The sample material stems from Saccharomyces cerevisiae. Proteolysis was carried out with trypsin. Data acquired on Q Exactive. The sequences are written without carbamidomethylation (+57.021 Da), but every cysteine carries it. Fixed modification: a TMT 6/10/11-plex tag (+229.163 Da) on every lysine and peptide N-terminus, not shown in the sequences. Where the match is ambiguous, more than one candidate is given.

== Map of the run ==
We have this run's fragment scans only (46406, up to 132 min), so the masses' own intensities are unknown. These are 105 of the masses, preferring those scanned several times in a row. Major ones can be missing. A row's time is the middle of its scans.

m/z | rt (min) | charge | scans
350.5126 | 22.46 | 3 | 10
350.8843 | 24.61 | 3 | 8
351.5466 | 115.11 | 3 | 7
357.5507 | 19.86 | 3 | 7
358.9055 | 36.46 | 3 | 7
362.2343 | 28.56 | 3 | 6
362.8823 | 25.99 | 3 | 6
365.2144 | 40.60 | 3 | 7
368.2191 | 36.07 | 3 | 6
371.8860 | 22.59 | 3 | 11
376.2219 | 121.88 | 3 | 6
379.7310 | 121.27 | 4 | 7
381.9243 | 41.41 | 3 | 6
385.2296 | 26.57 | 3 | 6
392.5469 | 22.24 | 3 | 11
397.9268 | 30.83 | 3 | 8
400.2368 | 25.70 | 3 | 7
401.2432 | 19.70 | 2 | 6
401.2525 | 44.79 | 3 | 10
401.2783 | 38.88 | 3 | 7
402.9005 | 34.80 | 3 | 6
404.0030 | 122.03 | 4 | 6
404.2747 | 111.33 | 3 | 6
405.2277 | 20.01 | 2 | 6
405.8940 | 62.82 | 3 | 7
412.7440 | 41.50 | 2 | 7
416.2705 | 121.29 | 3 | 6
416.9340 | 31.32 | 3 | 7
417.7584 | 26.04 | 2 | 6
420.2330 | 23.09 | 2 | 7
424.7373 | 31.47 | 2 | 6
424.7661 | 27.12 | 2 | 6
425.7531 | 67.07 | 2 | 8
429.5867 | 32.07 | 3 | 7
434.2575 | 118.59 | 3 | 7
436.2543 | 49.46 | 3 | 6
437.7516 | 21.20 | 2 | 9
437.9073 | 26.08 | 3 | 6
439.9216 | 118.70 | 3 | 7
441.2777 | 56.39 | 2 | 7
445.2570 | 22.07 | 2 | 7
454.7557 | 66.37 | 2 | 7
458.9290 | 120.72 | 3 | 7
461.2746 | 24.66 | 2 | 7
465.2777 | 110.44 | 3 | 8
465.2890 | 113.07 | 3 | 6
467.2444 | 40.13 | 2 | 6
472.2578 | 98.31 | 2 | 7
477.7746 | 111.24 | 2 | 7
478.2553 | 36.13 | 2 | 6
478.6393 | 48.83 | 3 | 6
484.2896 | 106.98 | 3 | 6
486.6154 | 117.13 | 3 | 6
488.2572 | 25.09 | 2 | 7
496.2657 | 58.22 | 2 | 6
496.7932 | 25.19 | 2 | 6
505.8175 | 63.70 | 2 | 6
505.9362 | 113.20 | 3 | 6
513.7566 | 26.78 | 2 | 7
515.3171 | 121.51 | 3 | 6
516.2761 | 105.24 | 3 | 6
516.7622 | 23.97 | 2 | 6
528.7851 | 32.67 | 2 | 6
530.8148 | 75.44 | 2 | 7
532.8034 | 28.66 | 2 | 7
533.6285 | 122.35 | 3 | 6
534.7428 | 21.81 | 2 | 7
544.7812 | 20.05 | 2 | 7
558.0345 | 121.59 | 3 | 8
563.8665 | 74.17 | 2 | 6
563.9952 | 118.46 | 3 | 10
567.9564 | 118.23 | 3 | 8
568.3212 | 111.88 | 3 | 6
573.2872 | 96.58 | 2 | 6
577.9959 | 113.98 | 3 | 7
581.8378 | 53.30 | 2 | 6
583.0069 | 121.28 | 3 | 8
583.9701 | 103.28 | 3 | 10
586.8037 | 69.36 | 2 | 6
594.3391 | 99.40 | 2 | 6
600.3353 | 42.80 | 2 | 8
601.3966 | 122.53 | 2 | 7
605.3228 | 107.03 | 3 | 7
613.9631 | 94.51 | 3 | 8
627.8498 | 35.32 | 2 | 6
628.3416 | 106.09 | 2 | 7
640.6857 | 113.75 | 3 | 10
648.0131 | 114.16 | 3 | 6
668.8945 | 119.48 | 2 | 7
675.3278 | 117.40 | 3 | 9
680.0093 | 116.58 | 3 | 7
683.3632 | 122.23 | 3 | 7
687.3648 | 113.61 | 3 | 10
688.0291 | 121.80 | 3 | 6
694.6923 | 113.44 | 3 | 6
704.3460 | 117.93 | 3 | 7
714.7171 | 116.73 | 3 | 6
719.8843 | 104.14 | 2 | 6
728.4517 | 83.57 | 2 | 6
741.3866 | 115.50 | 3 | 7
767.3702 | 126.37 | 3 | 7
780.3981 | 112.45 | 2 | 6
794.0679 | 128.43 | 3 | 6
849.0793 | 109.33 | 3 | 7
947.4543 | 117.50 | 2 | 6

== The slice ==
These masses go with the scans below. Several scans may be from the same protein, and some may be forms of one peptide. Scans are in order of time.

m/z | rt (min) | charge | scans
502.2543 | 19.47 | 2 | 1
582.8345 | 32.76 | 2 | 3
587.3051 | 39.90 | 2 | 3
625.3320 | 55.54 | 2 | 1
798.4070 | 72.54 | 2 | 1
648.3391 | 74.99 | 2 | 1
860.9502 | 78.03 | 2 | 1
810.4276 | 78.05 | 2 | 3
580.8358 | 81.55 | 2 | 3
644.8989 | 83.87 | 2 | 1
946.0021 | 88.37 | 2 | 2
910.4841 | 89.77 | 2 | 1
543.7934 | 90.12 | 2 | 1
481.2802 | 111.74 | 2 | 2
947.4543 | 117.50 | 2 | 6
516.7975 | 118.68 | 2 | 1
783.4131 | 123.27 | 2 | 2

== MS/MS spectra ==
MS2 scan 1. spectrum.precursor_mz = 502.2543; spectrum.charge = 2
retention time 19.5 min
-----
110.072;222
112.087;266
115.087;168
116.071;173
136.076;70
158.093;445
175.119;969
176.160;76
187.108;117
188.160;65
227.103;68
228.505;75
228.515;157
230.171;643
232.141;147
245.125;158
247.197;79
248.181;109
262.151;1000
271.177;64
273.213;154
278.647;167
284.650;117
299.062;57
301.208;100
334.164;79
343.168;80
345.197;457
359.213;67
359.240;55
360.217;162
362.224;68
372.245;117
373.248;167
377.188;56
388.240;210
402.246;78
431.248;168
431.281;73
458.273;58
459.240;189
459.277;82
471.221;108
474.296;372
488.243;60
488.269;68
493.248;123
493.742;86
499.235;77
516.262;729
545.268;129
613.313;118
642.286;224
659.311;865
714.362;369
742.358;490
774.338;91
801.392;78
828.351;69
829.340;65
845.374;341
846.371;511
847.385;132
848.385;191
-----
Possible peptides:
1. DNGPESR, almost certain, 99%
From: Phosphoglycerate kinase (PGK1, P00560)
Peak identities:
- 112.087: imm R-NH3
- 158.093: y1-NH3
- 175.119: y1
- 227.103: internal-PE
- 230.171: intact tag
- 245.125: y2-NH3
- 262.151: y2
- 345.197: b1
- 431.248: a2
- 459.240: b2
- 471.221: y4-NH3
- 488.243: y4
- 488.269: a3
- 493.248: precursor-H2O^2
- 493.742: precursor-NH3^2
- 499.235: b3-NH3
- 516.262: b3
- 545.268: y5
- 613.313: b4
- 642.286: y6-NH3
- 659.311: y6
- 714.362: a5
- 742.358: b5

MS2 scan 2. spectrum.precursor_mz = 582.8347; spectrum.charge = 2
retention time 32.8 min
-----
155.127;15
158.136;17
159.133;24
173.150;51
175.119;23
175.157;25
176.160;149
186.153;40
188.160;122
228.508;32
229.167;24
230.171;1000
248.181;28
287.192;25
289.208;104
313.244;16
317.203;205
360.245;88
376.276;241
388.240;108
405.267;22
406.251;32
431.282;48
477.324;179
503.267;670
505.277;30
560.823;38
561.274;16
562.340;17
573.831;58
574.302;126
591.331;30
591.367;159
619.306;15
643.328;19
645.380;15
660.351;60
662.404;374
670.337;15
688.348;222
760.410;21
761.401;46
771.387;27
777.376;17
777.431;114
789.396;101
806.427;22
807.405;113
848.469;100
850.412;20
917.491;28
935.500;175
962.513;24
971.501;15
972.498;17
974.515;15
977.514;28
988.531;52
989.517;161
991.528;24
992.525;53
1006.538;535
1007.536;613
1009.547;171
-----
Possible peptides:
1. SADANTK, almost certain, 99%
From: Phosphoglycerate kinase (PGK1, P00560)
Peak identities:
- 230.171: intact tag
- 289.208: a1
- 317.203: b1
- 360.245: a2
- 376.276: y1
- 388.240: b2
- 477.324: y2
- 503.267: b3
- 573.831: precursor-H2O^2
- 574.302: b4
- 591.367: y3
- 645.380: y4-NH3
- 660.351: a5
- 662.404: y4
- 670.337: b5-H2O
- 688.348: b5
- 760.410: y5-NH3
- 761.401: a6
- 771.387: b6-H2O
- 777.431: y5
- 789.396: b6
- 848.469: y6

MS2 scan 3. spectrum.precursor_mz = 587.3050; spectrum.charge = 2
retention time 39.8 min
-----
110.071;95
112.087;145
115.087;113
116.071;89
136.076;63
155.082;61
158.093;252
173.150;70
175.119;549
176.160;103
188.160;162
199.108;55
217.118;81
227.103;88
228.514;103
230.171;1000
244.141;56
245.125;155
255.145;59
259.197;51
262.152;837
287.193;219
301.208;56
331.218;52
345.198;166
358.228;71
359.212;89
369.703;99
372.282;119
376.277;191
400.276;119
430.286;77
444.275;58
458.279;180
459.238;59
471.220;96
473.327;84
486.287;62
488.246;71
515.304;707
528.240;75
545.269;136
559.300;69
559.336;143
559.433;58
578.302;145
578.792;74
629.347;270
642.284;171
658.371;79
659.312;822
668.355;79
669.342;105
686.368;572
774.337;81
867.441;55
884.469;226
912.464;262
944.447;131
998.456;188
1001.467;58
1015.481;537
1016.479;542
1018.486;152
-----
Relative to scan 1, the neutral mass is about 170.10 Da heavier. Recurring here: that scan's y1, y2, y4, y5 and y6. Moved by the same mass: scan 1's b1 to 515.304 (b3 here), b2 to 629.347 (b4 here), b3 to 686.368 (b5 here), b5 to 912.464 (b7 here).
Possible peptides:
1. GLDNGPESR, almost certain, 99%
From: Phosphoglycerate kinase (PGK1, P00560)
Peak identities:
- 112.087: imm R-NH3
- 155.082: internal-GP
- 158.093: y1-NH3
- 175.119: y1
- 199.108: internal-PE-CO
- 227.103: internal-PE
- 230.171: intact tag
- 244.141: y2-H2O
- 245.125: y2-NH3
- 259.197: a1
- 262.152: y2
- 287.193: b1
- 372.282: a2
- 400.276: b2
- 471.220: y4-NH3
- 488.246: y4
- 515.304: b3
- 528.240: y5-NH3
- 545.269: y5
- 578.302: precursor-H2O^2
- 578.792: precursor-NH3^2
- 629.347: b4
- 642.284: y6-NH3
- 658.371: a5
- 659.312: y6
- 668.355: b5-H2O
- 669.342: b5-NH3
- 686.368: b5
- 774.337: y7
- 884.469: a7
- 912.464: b7

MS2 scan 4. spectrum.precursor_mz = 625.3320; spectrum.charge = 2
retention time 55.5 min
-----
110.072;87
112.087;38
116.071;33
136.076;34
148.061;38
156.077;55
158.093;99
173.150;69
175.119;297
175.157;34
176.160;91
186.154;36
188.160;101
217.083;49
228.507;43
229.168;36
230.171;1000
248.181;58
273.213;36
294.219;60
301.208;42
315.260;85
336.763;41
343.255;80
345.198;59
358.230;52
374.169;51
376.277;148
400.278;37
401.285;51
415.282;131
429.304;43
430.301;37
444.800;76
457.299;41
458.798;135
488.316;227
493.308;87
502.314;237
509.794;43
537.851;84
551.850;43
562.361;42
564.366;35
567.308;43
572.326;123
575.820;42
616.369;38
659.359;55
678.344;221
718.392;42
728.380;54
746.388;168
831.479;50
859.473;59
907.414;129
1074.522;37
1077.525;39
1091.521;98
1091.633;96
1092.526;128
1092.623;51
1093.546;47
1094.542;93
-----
Possible peptides:
1. IGGDSSLSER, almost certain, 99%
From: Fructose-2,6-bisphosphatase (FBP26, P32604)
Peak identities:
- 112.087: imm R-NH3
- 158.093: y1-NH3
- 175.119: y1
- 230.171: intact tag
- 315.260: a1
- 343.255: b1
- 374.169: y3-NH3
- 400.278: b2
- 429.304: a3
- 457.299: b3
- 572.326: b4
- 659.359: b5
- 678.344: y6
- 718.392: a6
- 728.380: b6-H2O
- 746.388: b6
- 831.479: a7
- 859.473: b7
- 907.414: y9

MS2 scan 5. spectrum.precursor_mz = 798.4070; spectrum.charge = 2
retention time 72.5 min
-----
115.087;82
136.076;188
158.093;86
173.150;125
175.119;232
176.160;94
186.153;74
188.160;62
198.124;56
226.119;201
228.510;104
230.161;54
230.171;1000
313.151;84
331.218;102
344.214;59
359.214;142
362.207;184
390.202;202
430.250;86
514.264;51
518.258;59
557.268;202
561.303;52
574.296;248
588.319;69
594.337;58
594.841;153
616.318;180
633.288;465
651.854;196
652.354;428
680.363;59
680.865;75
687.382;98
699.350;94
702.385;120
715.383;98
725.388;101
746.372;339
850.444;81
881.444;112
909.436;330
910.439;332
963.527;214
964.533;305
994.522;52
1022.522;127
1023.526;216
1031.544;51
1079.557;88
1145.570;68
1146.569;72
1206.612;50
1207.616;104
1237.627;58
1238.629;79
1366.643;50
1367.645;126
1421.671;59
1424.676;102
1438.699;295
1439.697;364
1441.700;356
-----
Possible peptides:
1. CQDLYLPQSSR, almost certain, 99%
From: Casein kinase II subunit beta (CKB1, P43639)
Peak identities:
- 136.076: imm Y
- 158.093: y1-NH3
- 175.119: y1
- 230.171: intact tag
- 313.151: internal-PQS
- 362.207: a1
- 390.202: b1
- 518.258: b2
- 557.268: y5-NH3
- 574.296: y5
- 633.288: b3
- 687.382: y6
- 746.372: b4
- 850.444: y7
- 881.444: a5
- 909.436: b5
- 910.439: b5 isotope
- 963.527: y8
- 994.522: a6
- 1022.522: b6
- 1206.612: y10

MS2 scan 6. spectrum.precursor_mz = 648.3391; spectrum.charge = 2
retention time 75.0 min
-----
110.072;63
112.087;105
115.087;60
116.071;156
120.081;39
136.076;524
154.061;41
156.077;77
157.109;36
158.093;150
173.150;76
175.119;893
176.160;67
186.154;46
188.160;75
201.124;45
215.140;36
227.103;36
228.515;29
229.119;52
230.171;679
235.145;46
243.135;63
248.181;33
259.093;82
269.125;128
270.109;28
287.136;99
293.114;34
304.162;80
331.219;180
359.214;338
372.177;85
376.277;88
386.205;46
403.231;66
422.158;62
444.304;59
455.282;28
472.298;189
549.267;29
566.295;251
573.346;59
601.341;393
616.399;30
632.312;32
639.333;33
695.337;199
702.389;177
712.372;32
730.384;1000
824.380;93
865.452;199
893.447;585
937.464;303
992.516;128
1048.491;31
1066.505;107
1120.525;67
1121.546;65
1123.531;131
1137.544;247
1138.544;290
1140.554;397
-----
Possible peptides:
1. ELEEYVER, almost certain, 99%
From: Casein kinase II subunit beta (CKB1, P43639)
Peak identities:
- 112.087: imm R-NH3
- 136.076: imm Y
- 157.109: y1-H2O
- 158.093: y1-NH3
- 175.119: y1
- 201.124: internal-VE-CO
- 215.140: internal-LE-CO
- 229.119: internal-VE
- 230.171: intact tag
- 243.135: internal-LE
- 259.093: internal-EE
- 287.136: y2-NH3
- 293.114: internal-EY
- 304.162: y2
- 331.219: a1
- 359.214: b1
- 372.177: internal-LEE
- 386.205: y3-NH3
- 403.231: y3
- 422.158: internal-EEY
- 444.304: a2
- 472.298: b2
- 549.267: y4-NH3
- 566.295: y4
- 573.346: a3
- 601.341: b3
- 639.333: precursor-H2O^2
- 695.337: y5
- 702.389: a4
- 712.372: b4-H2O
- 730.384: b4
- 824.380: y6
- 865.452: a5
- 893.447: b5
- 937.464: y7
- 992.516: b6

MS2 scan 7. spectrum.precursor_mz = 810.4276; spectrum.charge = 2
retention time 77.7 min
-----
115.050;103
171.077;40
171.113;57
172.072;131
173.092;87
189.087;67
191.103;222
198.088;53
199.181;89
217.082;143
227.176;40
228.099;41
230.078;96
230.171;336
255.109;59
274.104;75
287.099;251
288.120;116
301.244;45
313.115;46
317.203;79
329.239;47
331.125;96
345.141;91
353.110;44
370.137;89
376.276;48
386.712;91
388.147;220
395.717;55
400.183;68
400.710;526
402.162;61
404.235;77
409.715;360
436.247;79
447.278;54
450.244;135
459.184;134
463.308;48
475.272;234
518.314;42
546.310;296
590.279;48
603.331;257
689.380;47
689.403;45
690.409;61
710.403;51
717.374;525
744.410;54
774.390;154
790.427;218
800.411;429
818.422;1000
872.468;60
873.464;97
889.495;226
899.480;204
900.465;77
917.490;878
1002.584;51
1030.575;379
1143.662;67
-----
Possible peptides:
1. SSAAGNTVIIGGGDTA, almost certain, 99%
From: Phosphoglycerate kinase (PGK1, P00560)
Peak identities:
- 115.050: internal-GG
- 171.113: internal-IG
- 172.072: internal-GN
- 173.092: y2-H2O
- 189.087: internal-DT-CO
- 191.103: y2
- 199.181: internal-II-CO
- 217.082: internal-DT
- 227.176: internal-II
- 230.078: internal-GGD
- 230.171: intact tag
- 274.104: internal-GDT
- 287.099: internal-GGGD
- 288.120: y3-H2O
- 317.203: b1
- 331.125: internal-GGDT
- 345.141: y4-H2O
- 402.162: y5-H2O
- 404.235: b2
- 447.278: a3
- 459.184: y6-H2O
- 475.272: b3
- 518.314: a4
- 546.310: b4
- 590.279: y7
- 603.331: b5
- 689.380: a6
- 717.374: b6
- 790.427: a7
- 800.411: b7-H2O
- 818.422: b7
- 889.495: a8
- 899.480: b8-H2O
- 900.465: b8-NH3
- 917.490: b8
- 1002.584: a9
- 1030.575: b9
- 1143.662: b10

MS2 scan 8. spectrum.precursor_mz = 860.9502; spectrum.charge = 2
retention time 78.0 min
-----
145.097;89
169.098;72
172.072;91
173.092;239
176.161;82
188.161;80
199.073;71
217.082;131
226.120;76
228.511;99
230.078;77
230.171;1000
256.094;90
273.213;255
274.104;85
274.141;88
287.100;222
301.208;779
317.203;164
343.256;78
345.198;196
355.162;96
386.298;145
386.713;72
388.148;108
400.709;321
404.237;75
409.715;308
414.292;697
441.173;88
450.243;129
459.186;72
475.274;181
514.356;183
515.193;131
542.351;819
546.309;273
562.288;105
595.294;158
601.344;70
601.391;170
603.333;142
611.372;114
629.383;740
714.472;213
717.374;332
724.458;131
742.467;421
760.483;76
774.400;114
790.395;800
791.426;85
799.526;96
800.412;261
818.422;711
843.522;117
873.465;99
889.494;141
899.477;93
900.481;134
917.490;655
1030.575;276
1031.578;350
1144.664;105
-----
Against scan 7, the neutral mass is about 101.05 Da heavier. Shared peaks include scan 7's b2, b3, b4, b5, b6, b7, b8 and b9.
Possible peptides:
1. SSAAGNTVIIGGGDTAT, almost certain, 99%
From: Phosphoglycerate kinase (PGK1, P00560)
Peak identities:
- 172.072: internal-GGG
- 173.092: y2-H2O
- 230.078: internal-GGD
- 230.171: intact tag
- 256.094: internal-GDT-H2O
- 274.104: internal-GDT
- 274.141: y3-H2O
- 287.100: internal-GGGD
- 317.203: b1
- 404.237: b2
- 475.274: b3
- 546.309: b4
- 603.333: b5
- 717.374: b6
- 800.412: b7-H2O
- 818.422: b7
- 889.494: a8
- 899.477: b8-H2O
- 917.490: b8
- 1030.575: b9
- 1031.578: b9 isotope

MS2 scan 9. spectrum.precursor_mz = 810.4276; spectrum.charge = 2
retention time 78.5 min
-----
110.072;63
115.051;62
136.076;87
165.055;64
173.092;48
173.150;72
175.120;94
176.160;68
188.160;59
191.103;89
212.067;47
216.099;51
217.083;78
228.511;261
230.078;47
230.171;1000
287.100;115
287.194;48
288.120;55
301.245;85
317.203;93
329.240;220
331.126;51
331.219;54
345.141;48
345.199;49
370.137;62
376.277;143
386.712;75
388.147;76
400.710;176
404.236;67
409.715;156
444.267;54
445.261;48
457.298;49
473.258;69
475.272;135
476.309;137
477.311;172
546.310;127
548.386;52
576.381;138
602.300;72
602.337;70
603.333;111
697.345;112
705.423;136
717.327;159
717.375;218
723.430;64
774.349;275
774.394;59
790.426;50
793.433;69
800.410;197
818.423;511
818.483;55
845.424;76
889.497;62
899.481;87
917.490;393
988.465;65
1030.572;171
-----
The same precursor as scan 7. The peaks in common include scan 7's b3, b4, b5, b6, b7, b8, b9 and y2.
Possible peptides:
1. SSAAGNTVIIGGGDTA, almost certain, 99%
From: Phosphoglycerate kinase (PGK1, P00560)
Peak identities:
- 173.092: y2-H2O
- 191.103: y2
- 230.078: internal-GGD
- 230.171: intact tag
- 287.100: internal-GGGD
- 288.120: y3-H2O
- 317.203: b1
- 331.126: internal-GGDT
- 345.141: y4-H2O
- 404.236: b2
- 475.272: b3
- 546.310: b4
- 603.333: b5
- 717.375: b6
- 790.426: a7
- 800.410: b7-H2O
- 818.423: b7
- 889.497: a8
- 899.481: b8-H2O
- 917.490: b8
- 1030.572: b9

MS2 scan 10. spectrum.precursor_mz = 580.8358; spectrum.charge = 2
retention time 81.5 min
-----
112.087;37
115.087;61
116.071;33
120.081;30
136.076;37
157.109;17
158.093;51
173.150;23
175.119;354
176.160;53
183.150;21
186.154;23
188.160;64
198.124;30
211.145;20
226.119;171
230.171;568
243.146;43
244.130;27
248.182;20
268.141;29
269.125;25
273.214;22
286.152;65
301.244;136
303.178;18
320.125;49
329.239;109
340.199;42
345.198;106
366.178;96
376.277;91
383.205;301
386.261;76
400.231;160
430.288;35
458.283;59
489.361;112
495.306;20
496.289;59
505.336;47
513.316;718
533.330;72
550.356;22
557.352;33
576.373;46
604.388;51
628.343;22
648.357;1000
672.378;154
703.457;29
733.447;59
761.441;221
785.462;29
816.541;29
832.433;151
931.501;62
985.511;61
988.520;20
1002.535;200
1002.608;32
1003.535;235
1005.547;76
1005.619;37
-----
Possible peptides:
1. VGFDLPQR, almost certain, 99%
From: Phosphoglycerate kinase (PGK1, P00560)
Peak identities:
- 112.087: imm R-NH3
- 120.081: imm F
- 157.109: y1-H2O
- 158.093: y1-NH3
- 175.119: y1
- 183.150: internal-LP-CO
- 198.124: internal-PQ-CO
- 211.145: internal-LP
- 226.119: internal-PQ
- 230.171: intact tag
- 286.152: y2-NH3
- 301.244: a1
- 303.178: y2
- 320.125: internal-GFD
- 329.239: b1
- 383.205: y3-NH3
- 386.261: b2
- 400.231: y3
- 495.306: y4-H2O
- 496.289: y4-NH3
- 505.336: a3
- 513.316: y4
- 533.330: b3
- 628.343: y5
- 648.357: b4
- 733.447: a5
- 761.441: b5
- 832.433: y7

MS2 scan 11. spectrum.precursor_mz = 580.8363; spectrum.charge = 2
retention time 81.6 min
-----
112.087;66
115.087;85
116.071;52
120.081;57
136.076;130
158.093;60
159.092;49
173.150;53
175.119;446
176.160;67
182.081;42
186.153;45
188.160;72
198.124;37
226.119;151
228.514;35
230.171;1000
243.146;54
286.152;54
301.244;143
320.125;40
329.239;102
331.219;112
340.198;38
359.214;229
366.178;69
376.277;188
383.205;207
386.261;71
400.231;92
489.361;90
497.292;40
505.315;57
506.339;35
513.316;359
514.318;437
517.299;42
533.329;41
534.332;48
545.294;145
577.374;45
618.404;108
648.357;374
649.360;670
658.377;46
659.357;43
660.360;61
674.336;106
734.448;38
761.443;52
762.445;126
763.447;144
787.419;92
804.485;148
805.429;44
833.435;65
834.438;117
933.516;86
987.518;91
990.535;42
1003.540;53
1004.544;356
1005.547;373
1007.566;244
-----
The same precursor as scan 10 and at about the same time. Shared peaks include that scan's b1, b2, b3, b4, b5, y1, y3 and y4.
Possible peptides:
1. VGFDLPQR, almost certain, 99%
From: Phosphoglycerate kinase (PGK1, P00560)
Peak identities:
- 112.087: imm R-NH3
- 120.081: imm F
- 158.093: y1-NH3
- 175.119: y1
- 230.171: intact tag
- 286.152: y2-NH3
- 301.244: a1
- 320.125: internal-GFD
- 329.239: b1
- 383.205: y3-NH3
- 386.261: b2
- 400.231: y3
- 513.316: y4
- 533.329: b3
- 648.357: b4
- 761.443: b5

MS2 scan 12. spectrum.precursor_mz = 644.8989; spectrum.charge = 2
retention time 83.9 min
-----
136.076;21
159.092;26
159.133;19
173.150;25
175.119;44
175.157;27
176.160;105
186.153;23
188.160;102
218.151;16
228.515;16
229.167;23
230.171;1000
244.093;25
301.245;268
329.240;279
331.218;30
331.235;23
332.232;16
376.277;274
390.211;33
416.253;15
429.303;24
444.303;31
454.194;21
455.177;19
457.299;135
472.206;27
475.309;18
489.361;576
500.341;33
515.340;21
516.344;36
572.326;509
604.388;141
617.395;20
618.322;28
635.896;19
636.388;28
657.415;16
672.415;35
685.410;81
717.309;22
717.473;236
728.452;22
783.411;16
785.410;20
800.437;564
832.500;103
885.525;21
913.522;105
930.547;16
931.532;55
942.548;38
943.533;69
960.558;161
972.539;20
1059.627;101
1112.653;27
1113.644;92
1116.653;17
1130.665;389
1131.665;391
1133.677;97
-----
Possible peptides:
1. VQDLDLK, almost certain, 99%
From: Phosphoglycerate kinase (PGK1, P00560)
Peak identities:
- 230.171: intact tag
- 244.093: internal-QD
- 301.245: a1
- 329.240: b1
- 376.277: y1
- 429.303: a2
- 457.299: b2
- 472.206: internal-QDLD
- 489.361: y2
- 572.326: b3
- 604.388: y3
- 635.896: precursor-H2O^2
- 636.388: precursor-NH3^2
- 657.415: a4
- 685.410: b4
- 717.473: y4
- 783.411: b5-NH3
- 800.437: b5
- 832.500: y5
- 885.525: a6
- 913.522: b6
- 942.548: y6-H2O
- 943.533: y6-NH3
- 960.558: y6

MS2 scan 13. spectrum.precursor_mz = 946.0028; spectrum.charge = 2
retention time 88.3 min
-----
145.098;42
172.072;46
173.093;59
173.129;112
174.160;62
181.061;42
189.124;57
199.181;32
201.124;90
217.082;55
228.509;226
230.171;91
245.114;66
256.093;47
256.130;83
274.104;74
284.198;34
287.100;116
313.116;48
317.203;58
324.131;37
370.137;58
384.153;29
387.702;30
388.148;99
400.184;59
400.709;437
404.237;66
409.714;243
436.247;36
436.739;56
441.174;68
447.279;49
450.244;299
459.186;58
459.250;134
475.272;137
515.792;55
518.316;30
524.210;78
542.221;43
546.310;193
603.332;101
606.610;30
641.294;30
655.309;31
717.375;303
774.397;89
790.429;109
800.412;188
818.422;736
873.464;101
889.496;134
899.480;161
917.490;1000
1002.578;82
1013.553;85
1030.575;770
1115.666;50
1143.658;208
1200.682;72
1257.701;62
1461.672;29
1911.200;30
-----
Relative to scan 8, this peptide measures about 170.11 Da heavier. Shared peaks include that scan's b2, b3, b4, b5, b6, b7, b8 and b9.
Possible peptides:
1. SSAAGNTVIIGGGDTATVA, almost certain, 99%
From: Phosphoglycerate kinase (PGK1, P00560)
Peak identities:
- 145.098: internal-TA-CO
- 172.072: internal-GN
- 173.093: internal-TA
- 173.129: internal-TV-CO
- 189.124: y2
- 201.124: internal-TV
- 217.082: internal-DT
- 230.171: intact tag
- 256.093: internal-GDT-H2O
- 274.104: internal-GDT
- 284.198: internal-IIG
- 287.100: internal-GGGD
- 317.203: b1
- 404.237: b2
- 447.279: a3
- 475.272: b3
- 518.316: a4
- 546.310: b4
- 603.332: b5
- 717.375: b6
- 790.429: a7
- 800.412: b7-H2O
- 818.422: b7
- 889.496: a8
- 899.480: b8-H2O
- 917.490: b8
- 1002.578: a9
- 1013.553: b9-NH3
- 1030.575: b9
- 1115.666: a10
- 1143.658: b10
- 1200.682: b11
- 1257.701: b12

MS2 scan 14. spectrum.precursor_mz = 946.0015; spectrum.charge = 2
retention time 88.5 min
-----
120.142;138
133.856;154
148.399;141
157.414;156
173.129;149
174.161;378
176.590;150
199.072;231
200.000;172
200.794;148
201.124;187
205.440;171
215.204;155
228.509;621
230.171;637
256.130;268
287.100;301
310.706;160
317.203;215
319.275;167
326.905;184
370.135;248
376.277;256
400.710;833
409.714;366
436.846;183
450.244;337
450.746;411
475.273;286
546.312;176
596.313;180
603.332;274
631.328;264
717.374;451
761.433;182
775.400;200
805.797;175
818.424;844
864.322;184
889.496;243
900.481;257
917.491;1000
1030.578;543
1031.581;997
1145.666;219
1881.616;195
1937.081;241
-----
The same precursor as scan 13 and at about the same time. Shared peaks include that scan's b1, b3, b4, b5, b6, b7, b8 and b9.
Possible peptides:
1. SSAAGNTVIIGGGDTATVA, highly likely, 90%
From: Phosphoglycerate kinase (PGK1, P00560)
Peak identities:
- 230.171: intact tag
- 287.100: internal-GGGD
- 317.203: b1
- 475.273: b3
- 546.312: b4
- 603.332: b5
- 717.374: b6
- 818.424: b7
- 889.496: a8
- 917.491: b8
- 1030.578: b9

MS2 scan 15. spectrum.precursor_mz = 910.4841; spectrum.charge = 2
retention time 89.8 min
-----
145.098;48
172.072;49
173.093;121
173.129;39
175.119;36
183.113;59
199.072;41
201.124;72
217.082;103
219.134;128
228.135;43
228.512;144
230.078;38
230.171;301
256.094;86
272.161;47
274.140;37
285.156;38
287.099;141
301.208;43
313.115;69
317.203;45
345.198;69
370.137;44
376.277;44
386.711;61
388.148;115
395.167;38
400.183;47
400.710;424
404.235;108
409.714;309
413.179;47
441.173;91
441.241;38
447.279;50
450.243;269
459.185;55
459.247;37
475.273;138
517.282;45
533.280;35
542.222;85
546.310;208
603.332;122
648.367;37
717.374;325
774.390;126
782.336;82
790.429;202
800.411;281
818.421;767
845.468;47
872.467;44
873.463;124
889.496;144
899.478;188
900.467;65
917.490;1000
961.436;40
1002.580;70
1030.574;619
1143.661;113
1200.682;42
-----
Compared with scan 14, this peptide measures about 71.03 Da lighter. The peaks in common include scan 14's b1, b3, b4, b5, b6, b7, b8 and b9.
Possible peptides:
1. SSAAGNTVIIGGGDTATV, almost certain, 99%
From: Phosphoglycerate kinase (PGK1, P00560)
Peak identities:
- 145.098: internal-TA-CO
- 172.072: internal-GN
- 173.093: internal-TA
- 199.072: internal-DT-H2O
- 201.124: y2-H2O
- 217.082: internal-DT
- 219.134: y2
- 228.135: internal-IGG
- 230.078: internal-GGD
- 230.171: intact tag
- 272.161: y3-H2O
- 274.140: internal-TAT
- 285.156: internal-IGGG
- 287.099: internal-GGGD
- 317.203: b1
- 404.235: b2
- 447.279: a3
- 475.273: b3
- 546.310: b4
- 603.332: b5
- 717.374: b6
- 790.429: a7
- 800.411: b7-H2O
- 818.421: b7
- 889.496: a8
- 899.478: b8-H2O
- 900.467: b8-NH3
- 917.490: b8
- 1002.580: a9
- 1030.574: b9
- 1143.661: b10
- 1200.682: b11

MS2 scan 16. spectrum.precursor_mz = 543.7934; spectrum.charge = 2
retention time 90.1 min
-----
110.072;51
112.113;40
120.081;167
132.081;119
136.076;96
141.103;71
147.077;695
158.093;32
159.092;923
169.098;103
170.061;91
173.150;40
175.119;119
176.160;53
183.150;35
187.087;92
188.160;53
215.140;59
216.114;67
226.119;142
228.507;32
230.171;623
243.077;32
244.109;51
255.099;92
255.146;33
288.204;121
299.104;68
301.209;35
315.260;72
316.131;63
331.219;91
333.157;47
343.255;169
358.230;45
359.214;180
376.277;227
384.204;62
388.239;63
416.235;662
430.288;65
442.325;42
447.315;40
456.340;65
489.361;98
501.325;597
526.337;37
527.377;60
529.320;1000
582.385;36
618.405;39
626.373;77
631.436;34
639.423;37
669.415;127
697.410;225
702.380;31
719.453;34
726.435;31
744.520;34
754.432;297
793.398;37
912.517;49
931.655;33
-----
Possible peptides:
1. EGIPAGWQ, almost certain, 99%
From: Phosphoglycerate kinase (PGK1, P00560)
Peak identities:
- 141.103: internal-PA-CO
- 147.077: y1
- 159.092: imm W
- 169.098: internal-PA
- 216.114: internal-GW-CO
- 226.119: internal-PAG
- 230.171: intact tag
- 244.109: internal-GW
- 316.131: y2-NH3
- 331.219: a1
- 333.157: y2
- 359.214: b1
- 388.239: a2
- 416.235: b2
- 501.325: a3
- 529.320: b3
- 626.373: b4
- 669.415: a5
- 697.410: b5
- 726.435: a6
- 754.432: b6

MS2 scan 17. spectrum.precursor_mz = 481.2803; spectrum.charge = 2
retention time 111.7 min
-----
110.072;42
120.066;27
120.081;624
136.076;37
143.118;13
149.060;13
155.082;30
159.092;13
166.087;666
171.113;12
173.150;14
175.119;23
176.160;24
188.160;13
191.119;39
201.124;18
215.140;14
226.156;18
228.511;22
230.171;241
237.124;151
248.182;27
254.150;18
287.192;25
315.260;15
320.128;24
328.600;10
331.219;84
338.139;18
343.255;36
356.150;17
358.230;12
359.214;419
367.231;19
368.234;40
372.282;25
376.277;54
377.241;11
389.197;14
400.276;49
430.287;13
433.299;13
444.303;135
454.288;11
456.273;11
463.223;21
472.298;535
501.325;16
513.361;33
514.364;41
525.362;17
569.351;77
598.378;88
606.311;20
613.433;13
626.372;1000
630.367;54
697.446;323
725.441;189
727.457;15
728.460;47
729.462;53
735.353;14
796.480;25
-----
Possible peptides:
1. ELPGVAF, highly likely, 95%
From: Phosphoglycerate kinase (PGK1, P00560)
Peak identities:
- 120.081: imm F
- 143.118: internal-VA-CO
- 155.082: internal-PG
- 166.087: y1
- 171.113: internal-VA
- 230.171: intact tag
- 237.124: y2
- 254.150: internal-PGV
- 331.219: a1
- 359.214: b1
- 444.303: a2
- 454.288: b2-H2O
- 472.298: b2
- 569.351: b3
- 598.378: a4
- 626.372: b4
- 697.446: a5
- 725.441: b5
- 796.480: b6

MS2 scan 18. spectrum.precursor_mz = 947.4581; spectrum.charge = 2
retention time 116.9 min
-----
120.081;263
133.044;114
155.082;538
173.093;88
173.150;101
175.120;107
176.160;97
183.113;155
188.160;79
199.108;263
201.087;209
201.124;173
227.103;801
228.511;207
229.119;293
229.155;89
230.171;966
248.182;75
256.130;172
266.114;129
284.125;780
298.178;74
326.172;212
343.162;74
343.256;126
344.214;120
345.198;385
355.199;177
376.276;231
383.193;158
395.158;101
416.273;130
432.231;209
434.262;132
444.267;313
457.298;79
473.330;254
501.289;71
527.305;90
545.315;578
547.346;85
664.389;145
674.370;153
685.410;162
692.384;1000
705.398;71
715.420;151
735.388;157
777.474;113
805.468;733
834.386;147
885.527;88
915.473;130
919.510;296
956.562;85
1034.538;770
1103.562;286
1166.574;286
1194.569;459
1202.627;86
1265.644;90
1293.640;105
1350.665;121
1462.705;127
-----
Possible peptides:
1. DVTFLNDCVGPEVEA, almost certain, 99%
From: Phosphoglycerate kinase (PGK1, P00560)
Peak identities:
- 120.081: imm F
- 133.044: imm C(cam)
- 201.087: y2-H2O
- 230.171: intact tag
- 266.114: internal-GPE-H2O
- 284.125: internal-GPE
- 326.172: internal-PEV
- 343.162: internal-LND
- 345.198: b1
- 383.193: internal-VGPE
- 416.273: a2
- 444.267: b2
- 527.305: b3-H2O
- 545.315: b3
- 664.389: a4
- 674.370: b4-H2O
- 692.384: b4
- 777.474: a5
- 805.468: b5
- 919.510: b6
- 1034.538: b7
- 1166.574: a8
- 1194.569: b8
- 1265.644: a9
- 1293.640: b9
- 1350.665: b10

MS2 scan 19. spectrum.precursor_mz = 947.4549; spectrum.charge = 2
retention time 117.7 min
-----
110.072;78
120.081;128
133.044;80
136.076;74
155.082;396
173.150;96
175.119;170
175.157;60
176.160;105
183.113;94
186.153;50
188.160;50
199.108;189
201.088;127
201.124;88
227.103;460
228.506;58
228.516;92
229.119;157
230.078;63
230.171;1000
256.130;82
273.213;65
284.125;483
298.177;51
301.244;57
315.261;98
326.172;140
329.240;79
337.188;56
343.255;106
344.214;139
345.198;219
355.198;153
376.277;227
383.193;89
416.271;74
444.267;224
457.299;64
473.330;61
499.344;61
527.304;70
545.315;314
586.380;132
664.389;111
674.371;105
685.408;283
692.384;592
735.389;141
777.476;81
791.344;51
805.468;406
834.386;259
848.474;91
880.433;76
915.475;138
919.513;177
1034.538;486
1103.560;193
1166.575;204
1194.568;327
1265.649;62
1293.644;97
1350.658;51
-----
The same precursor as scan 18. Recurring here: that scan's b3, b4, b5, b6, b7, b8, b9 and b10.
Possible peptides:
1. DVTFLNDCVGPEVEA, almost certain, 99%
From: Phosphoglycerate kinase (PGK1, P00560)
Peak identities:
- 120.081: imm F
- 133.044: imm C(cam)
- 201.088: y2-H2O
- 230.171: intact tag
- 284.125: internal-GPE
- 326.172: internal-PEV
- 345.198: b1
- 383.193: internal-VGPE
- 416.271: a2
- 444.267: b2
- 527.304: b3-H2O
- 545.315: b3
- 664.389: a4
- 674.371: b4-H2O
- 692.384: b4
- 777.476: a5
- 805.468: b5
- 919.513: b6
- 1034.538: b7
- 1166.575: a8
- 1194.568: b8
- 1265.649: a9
- 1293.644: b9
- 1350.658: b10

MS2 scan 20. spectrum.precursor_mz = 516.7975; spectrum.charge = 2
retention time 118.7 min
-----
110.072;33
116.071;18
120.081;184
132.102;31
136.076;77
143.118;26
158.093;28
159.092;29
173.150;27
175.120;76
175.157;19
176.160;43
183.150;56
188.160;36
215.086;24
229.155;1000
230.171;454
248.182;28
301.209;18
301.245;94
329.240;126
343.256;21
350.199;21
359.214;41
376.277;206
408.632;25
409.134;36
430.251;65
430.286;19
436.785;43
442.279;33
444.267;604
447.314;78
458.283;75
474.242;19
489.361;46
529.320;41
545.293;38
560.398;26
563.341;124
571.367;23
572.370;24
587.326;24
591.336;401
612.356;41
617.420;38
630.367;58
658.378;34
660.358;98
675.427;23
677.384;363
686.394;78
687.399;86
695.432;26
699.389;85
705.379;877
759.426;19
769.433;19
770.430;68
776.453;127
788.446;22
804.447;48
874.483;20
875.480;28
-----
Possible peptides:
1. VDFNVPL, almost certain, 98%
From: Phosphoglycerate kinase (PGK1, P00560)
Peak identities:
- 120.081: imm F
- 132.102: y1
- 229.155: y2
- 230.171: intact tag
- 301.245: a1
- 329.240: b1
- 444.267: b2
- 563.341: a3
- 591.336: b3
- 677.384: a4
- 705.379: b4
- 776.453: a5
- 804.447: b5

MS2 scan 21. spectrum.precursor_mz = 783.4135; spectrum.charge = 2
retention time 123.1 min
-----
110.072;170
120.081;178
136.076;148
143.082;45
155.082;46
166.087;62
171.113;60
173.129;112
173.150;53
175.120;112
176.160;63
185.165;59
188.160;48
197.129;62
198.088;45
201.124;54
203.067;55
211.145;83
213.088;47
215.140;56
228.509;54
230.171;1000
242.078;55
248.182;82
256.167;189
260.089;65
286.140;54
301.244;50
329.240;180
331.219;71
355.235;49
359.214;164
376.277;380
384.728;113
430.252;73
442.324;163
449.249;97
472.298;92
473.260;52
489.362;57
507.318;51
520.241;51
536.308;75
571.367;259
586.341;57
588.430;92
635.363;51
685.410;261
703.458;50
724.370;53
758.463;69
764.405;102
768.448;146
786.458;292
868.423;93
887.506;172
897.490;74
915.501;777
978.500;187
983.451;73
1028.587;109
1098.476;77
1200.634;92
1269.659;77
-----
Possible peptides:
1. VLENTEIGDSIF, almost certain, 99%
From: Phosphoglycerate kinase (PGK1, P00560)
Peak identities:
- 120.081: imm F
- 166.087: y1
- 230.171: intact tag
- 242.078: internal-GDS-H2O
- 260.089: internal-GDS
- 286.140: internal-IGD
- 301.244: a1
- 329.240: b1
- 442.324: b2
- 520.241: y5-H2O
- 571.367: b3
- 685.410: b4
- 758.463: a5
- 768.448: b5-H2O
- 786.458: b5
- 887.506: a6
- 897.490: b6-H2O
- 915.501: b6
- 1028.587: b7
- 1200.634: b9
- 1269.659: b10-H2O

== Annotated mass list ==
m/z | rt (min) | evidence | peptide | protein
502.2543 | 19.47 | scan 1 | DNGPESR | PGK1
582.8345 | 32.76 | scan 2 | SADANTK | PGK1
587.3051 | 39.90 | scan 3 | GLDNGPESR | PGK1
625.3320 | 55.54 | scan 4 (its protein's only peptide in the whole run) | IGGDSSLSER | FBP26 (rests on one peptide)
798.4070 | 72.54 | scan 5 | CQDLYLPQSSR | CKB1
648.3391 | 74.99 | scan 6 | ELEEYVER | CKB1
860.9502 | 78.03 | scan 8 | SSAAGNTVIIGGGDTAT | PGK1
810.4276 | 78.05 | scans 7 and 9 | SSAAGNTVIIGGGDTA | PGK1
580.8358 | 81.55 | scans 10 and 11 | VGFDLPQR | PGK1
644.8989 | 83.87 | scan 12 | VQDLDLK | PGK1
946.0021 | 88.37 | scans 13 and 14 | SSAAGNTVIIGGGDTATVA | PGK1
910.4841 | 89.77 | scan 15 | SSAAGNTVIIGGGDTATV | PGK1
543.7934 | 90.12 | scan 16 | EGIPAGWQ | PGK1
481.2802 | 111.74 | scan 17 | ELPGVAF | PGK1
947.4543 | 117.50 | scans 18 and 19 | DVTFLNDCVGPEVEA | PGK1
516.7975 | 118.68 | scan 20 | VDFNVPL | PGK1
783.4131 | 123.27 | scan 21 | VLENTEIGDSIF | PGK1

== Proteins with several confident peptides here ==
- Scans 1, 2, 3, 7, 8, 9, 10, 11, 12, 13, 14, 15, 16, 17, 18, 19, 20 and 21: 14 peptides of Phosphoglycerate kinase (PGK1, P00560). These scans cover residues 9-15, 23-29, 91-105, 175-182, 245-256, 291-297, 303-319, 360-378 and 405-411 of its 416 residues.
- Scans 5 and 6: 2 peptides of Casein kinase II subunit beta (CKB1, P43639). These scans cover residues 187-197 and 220-227 of its 278 residues.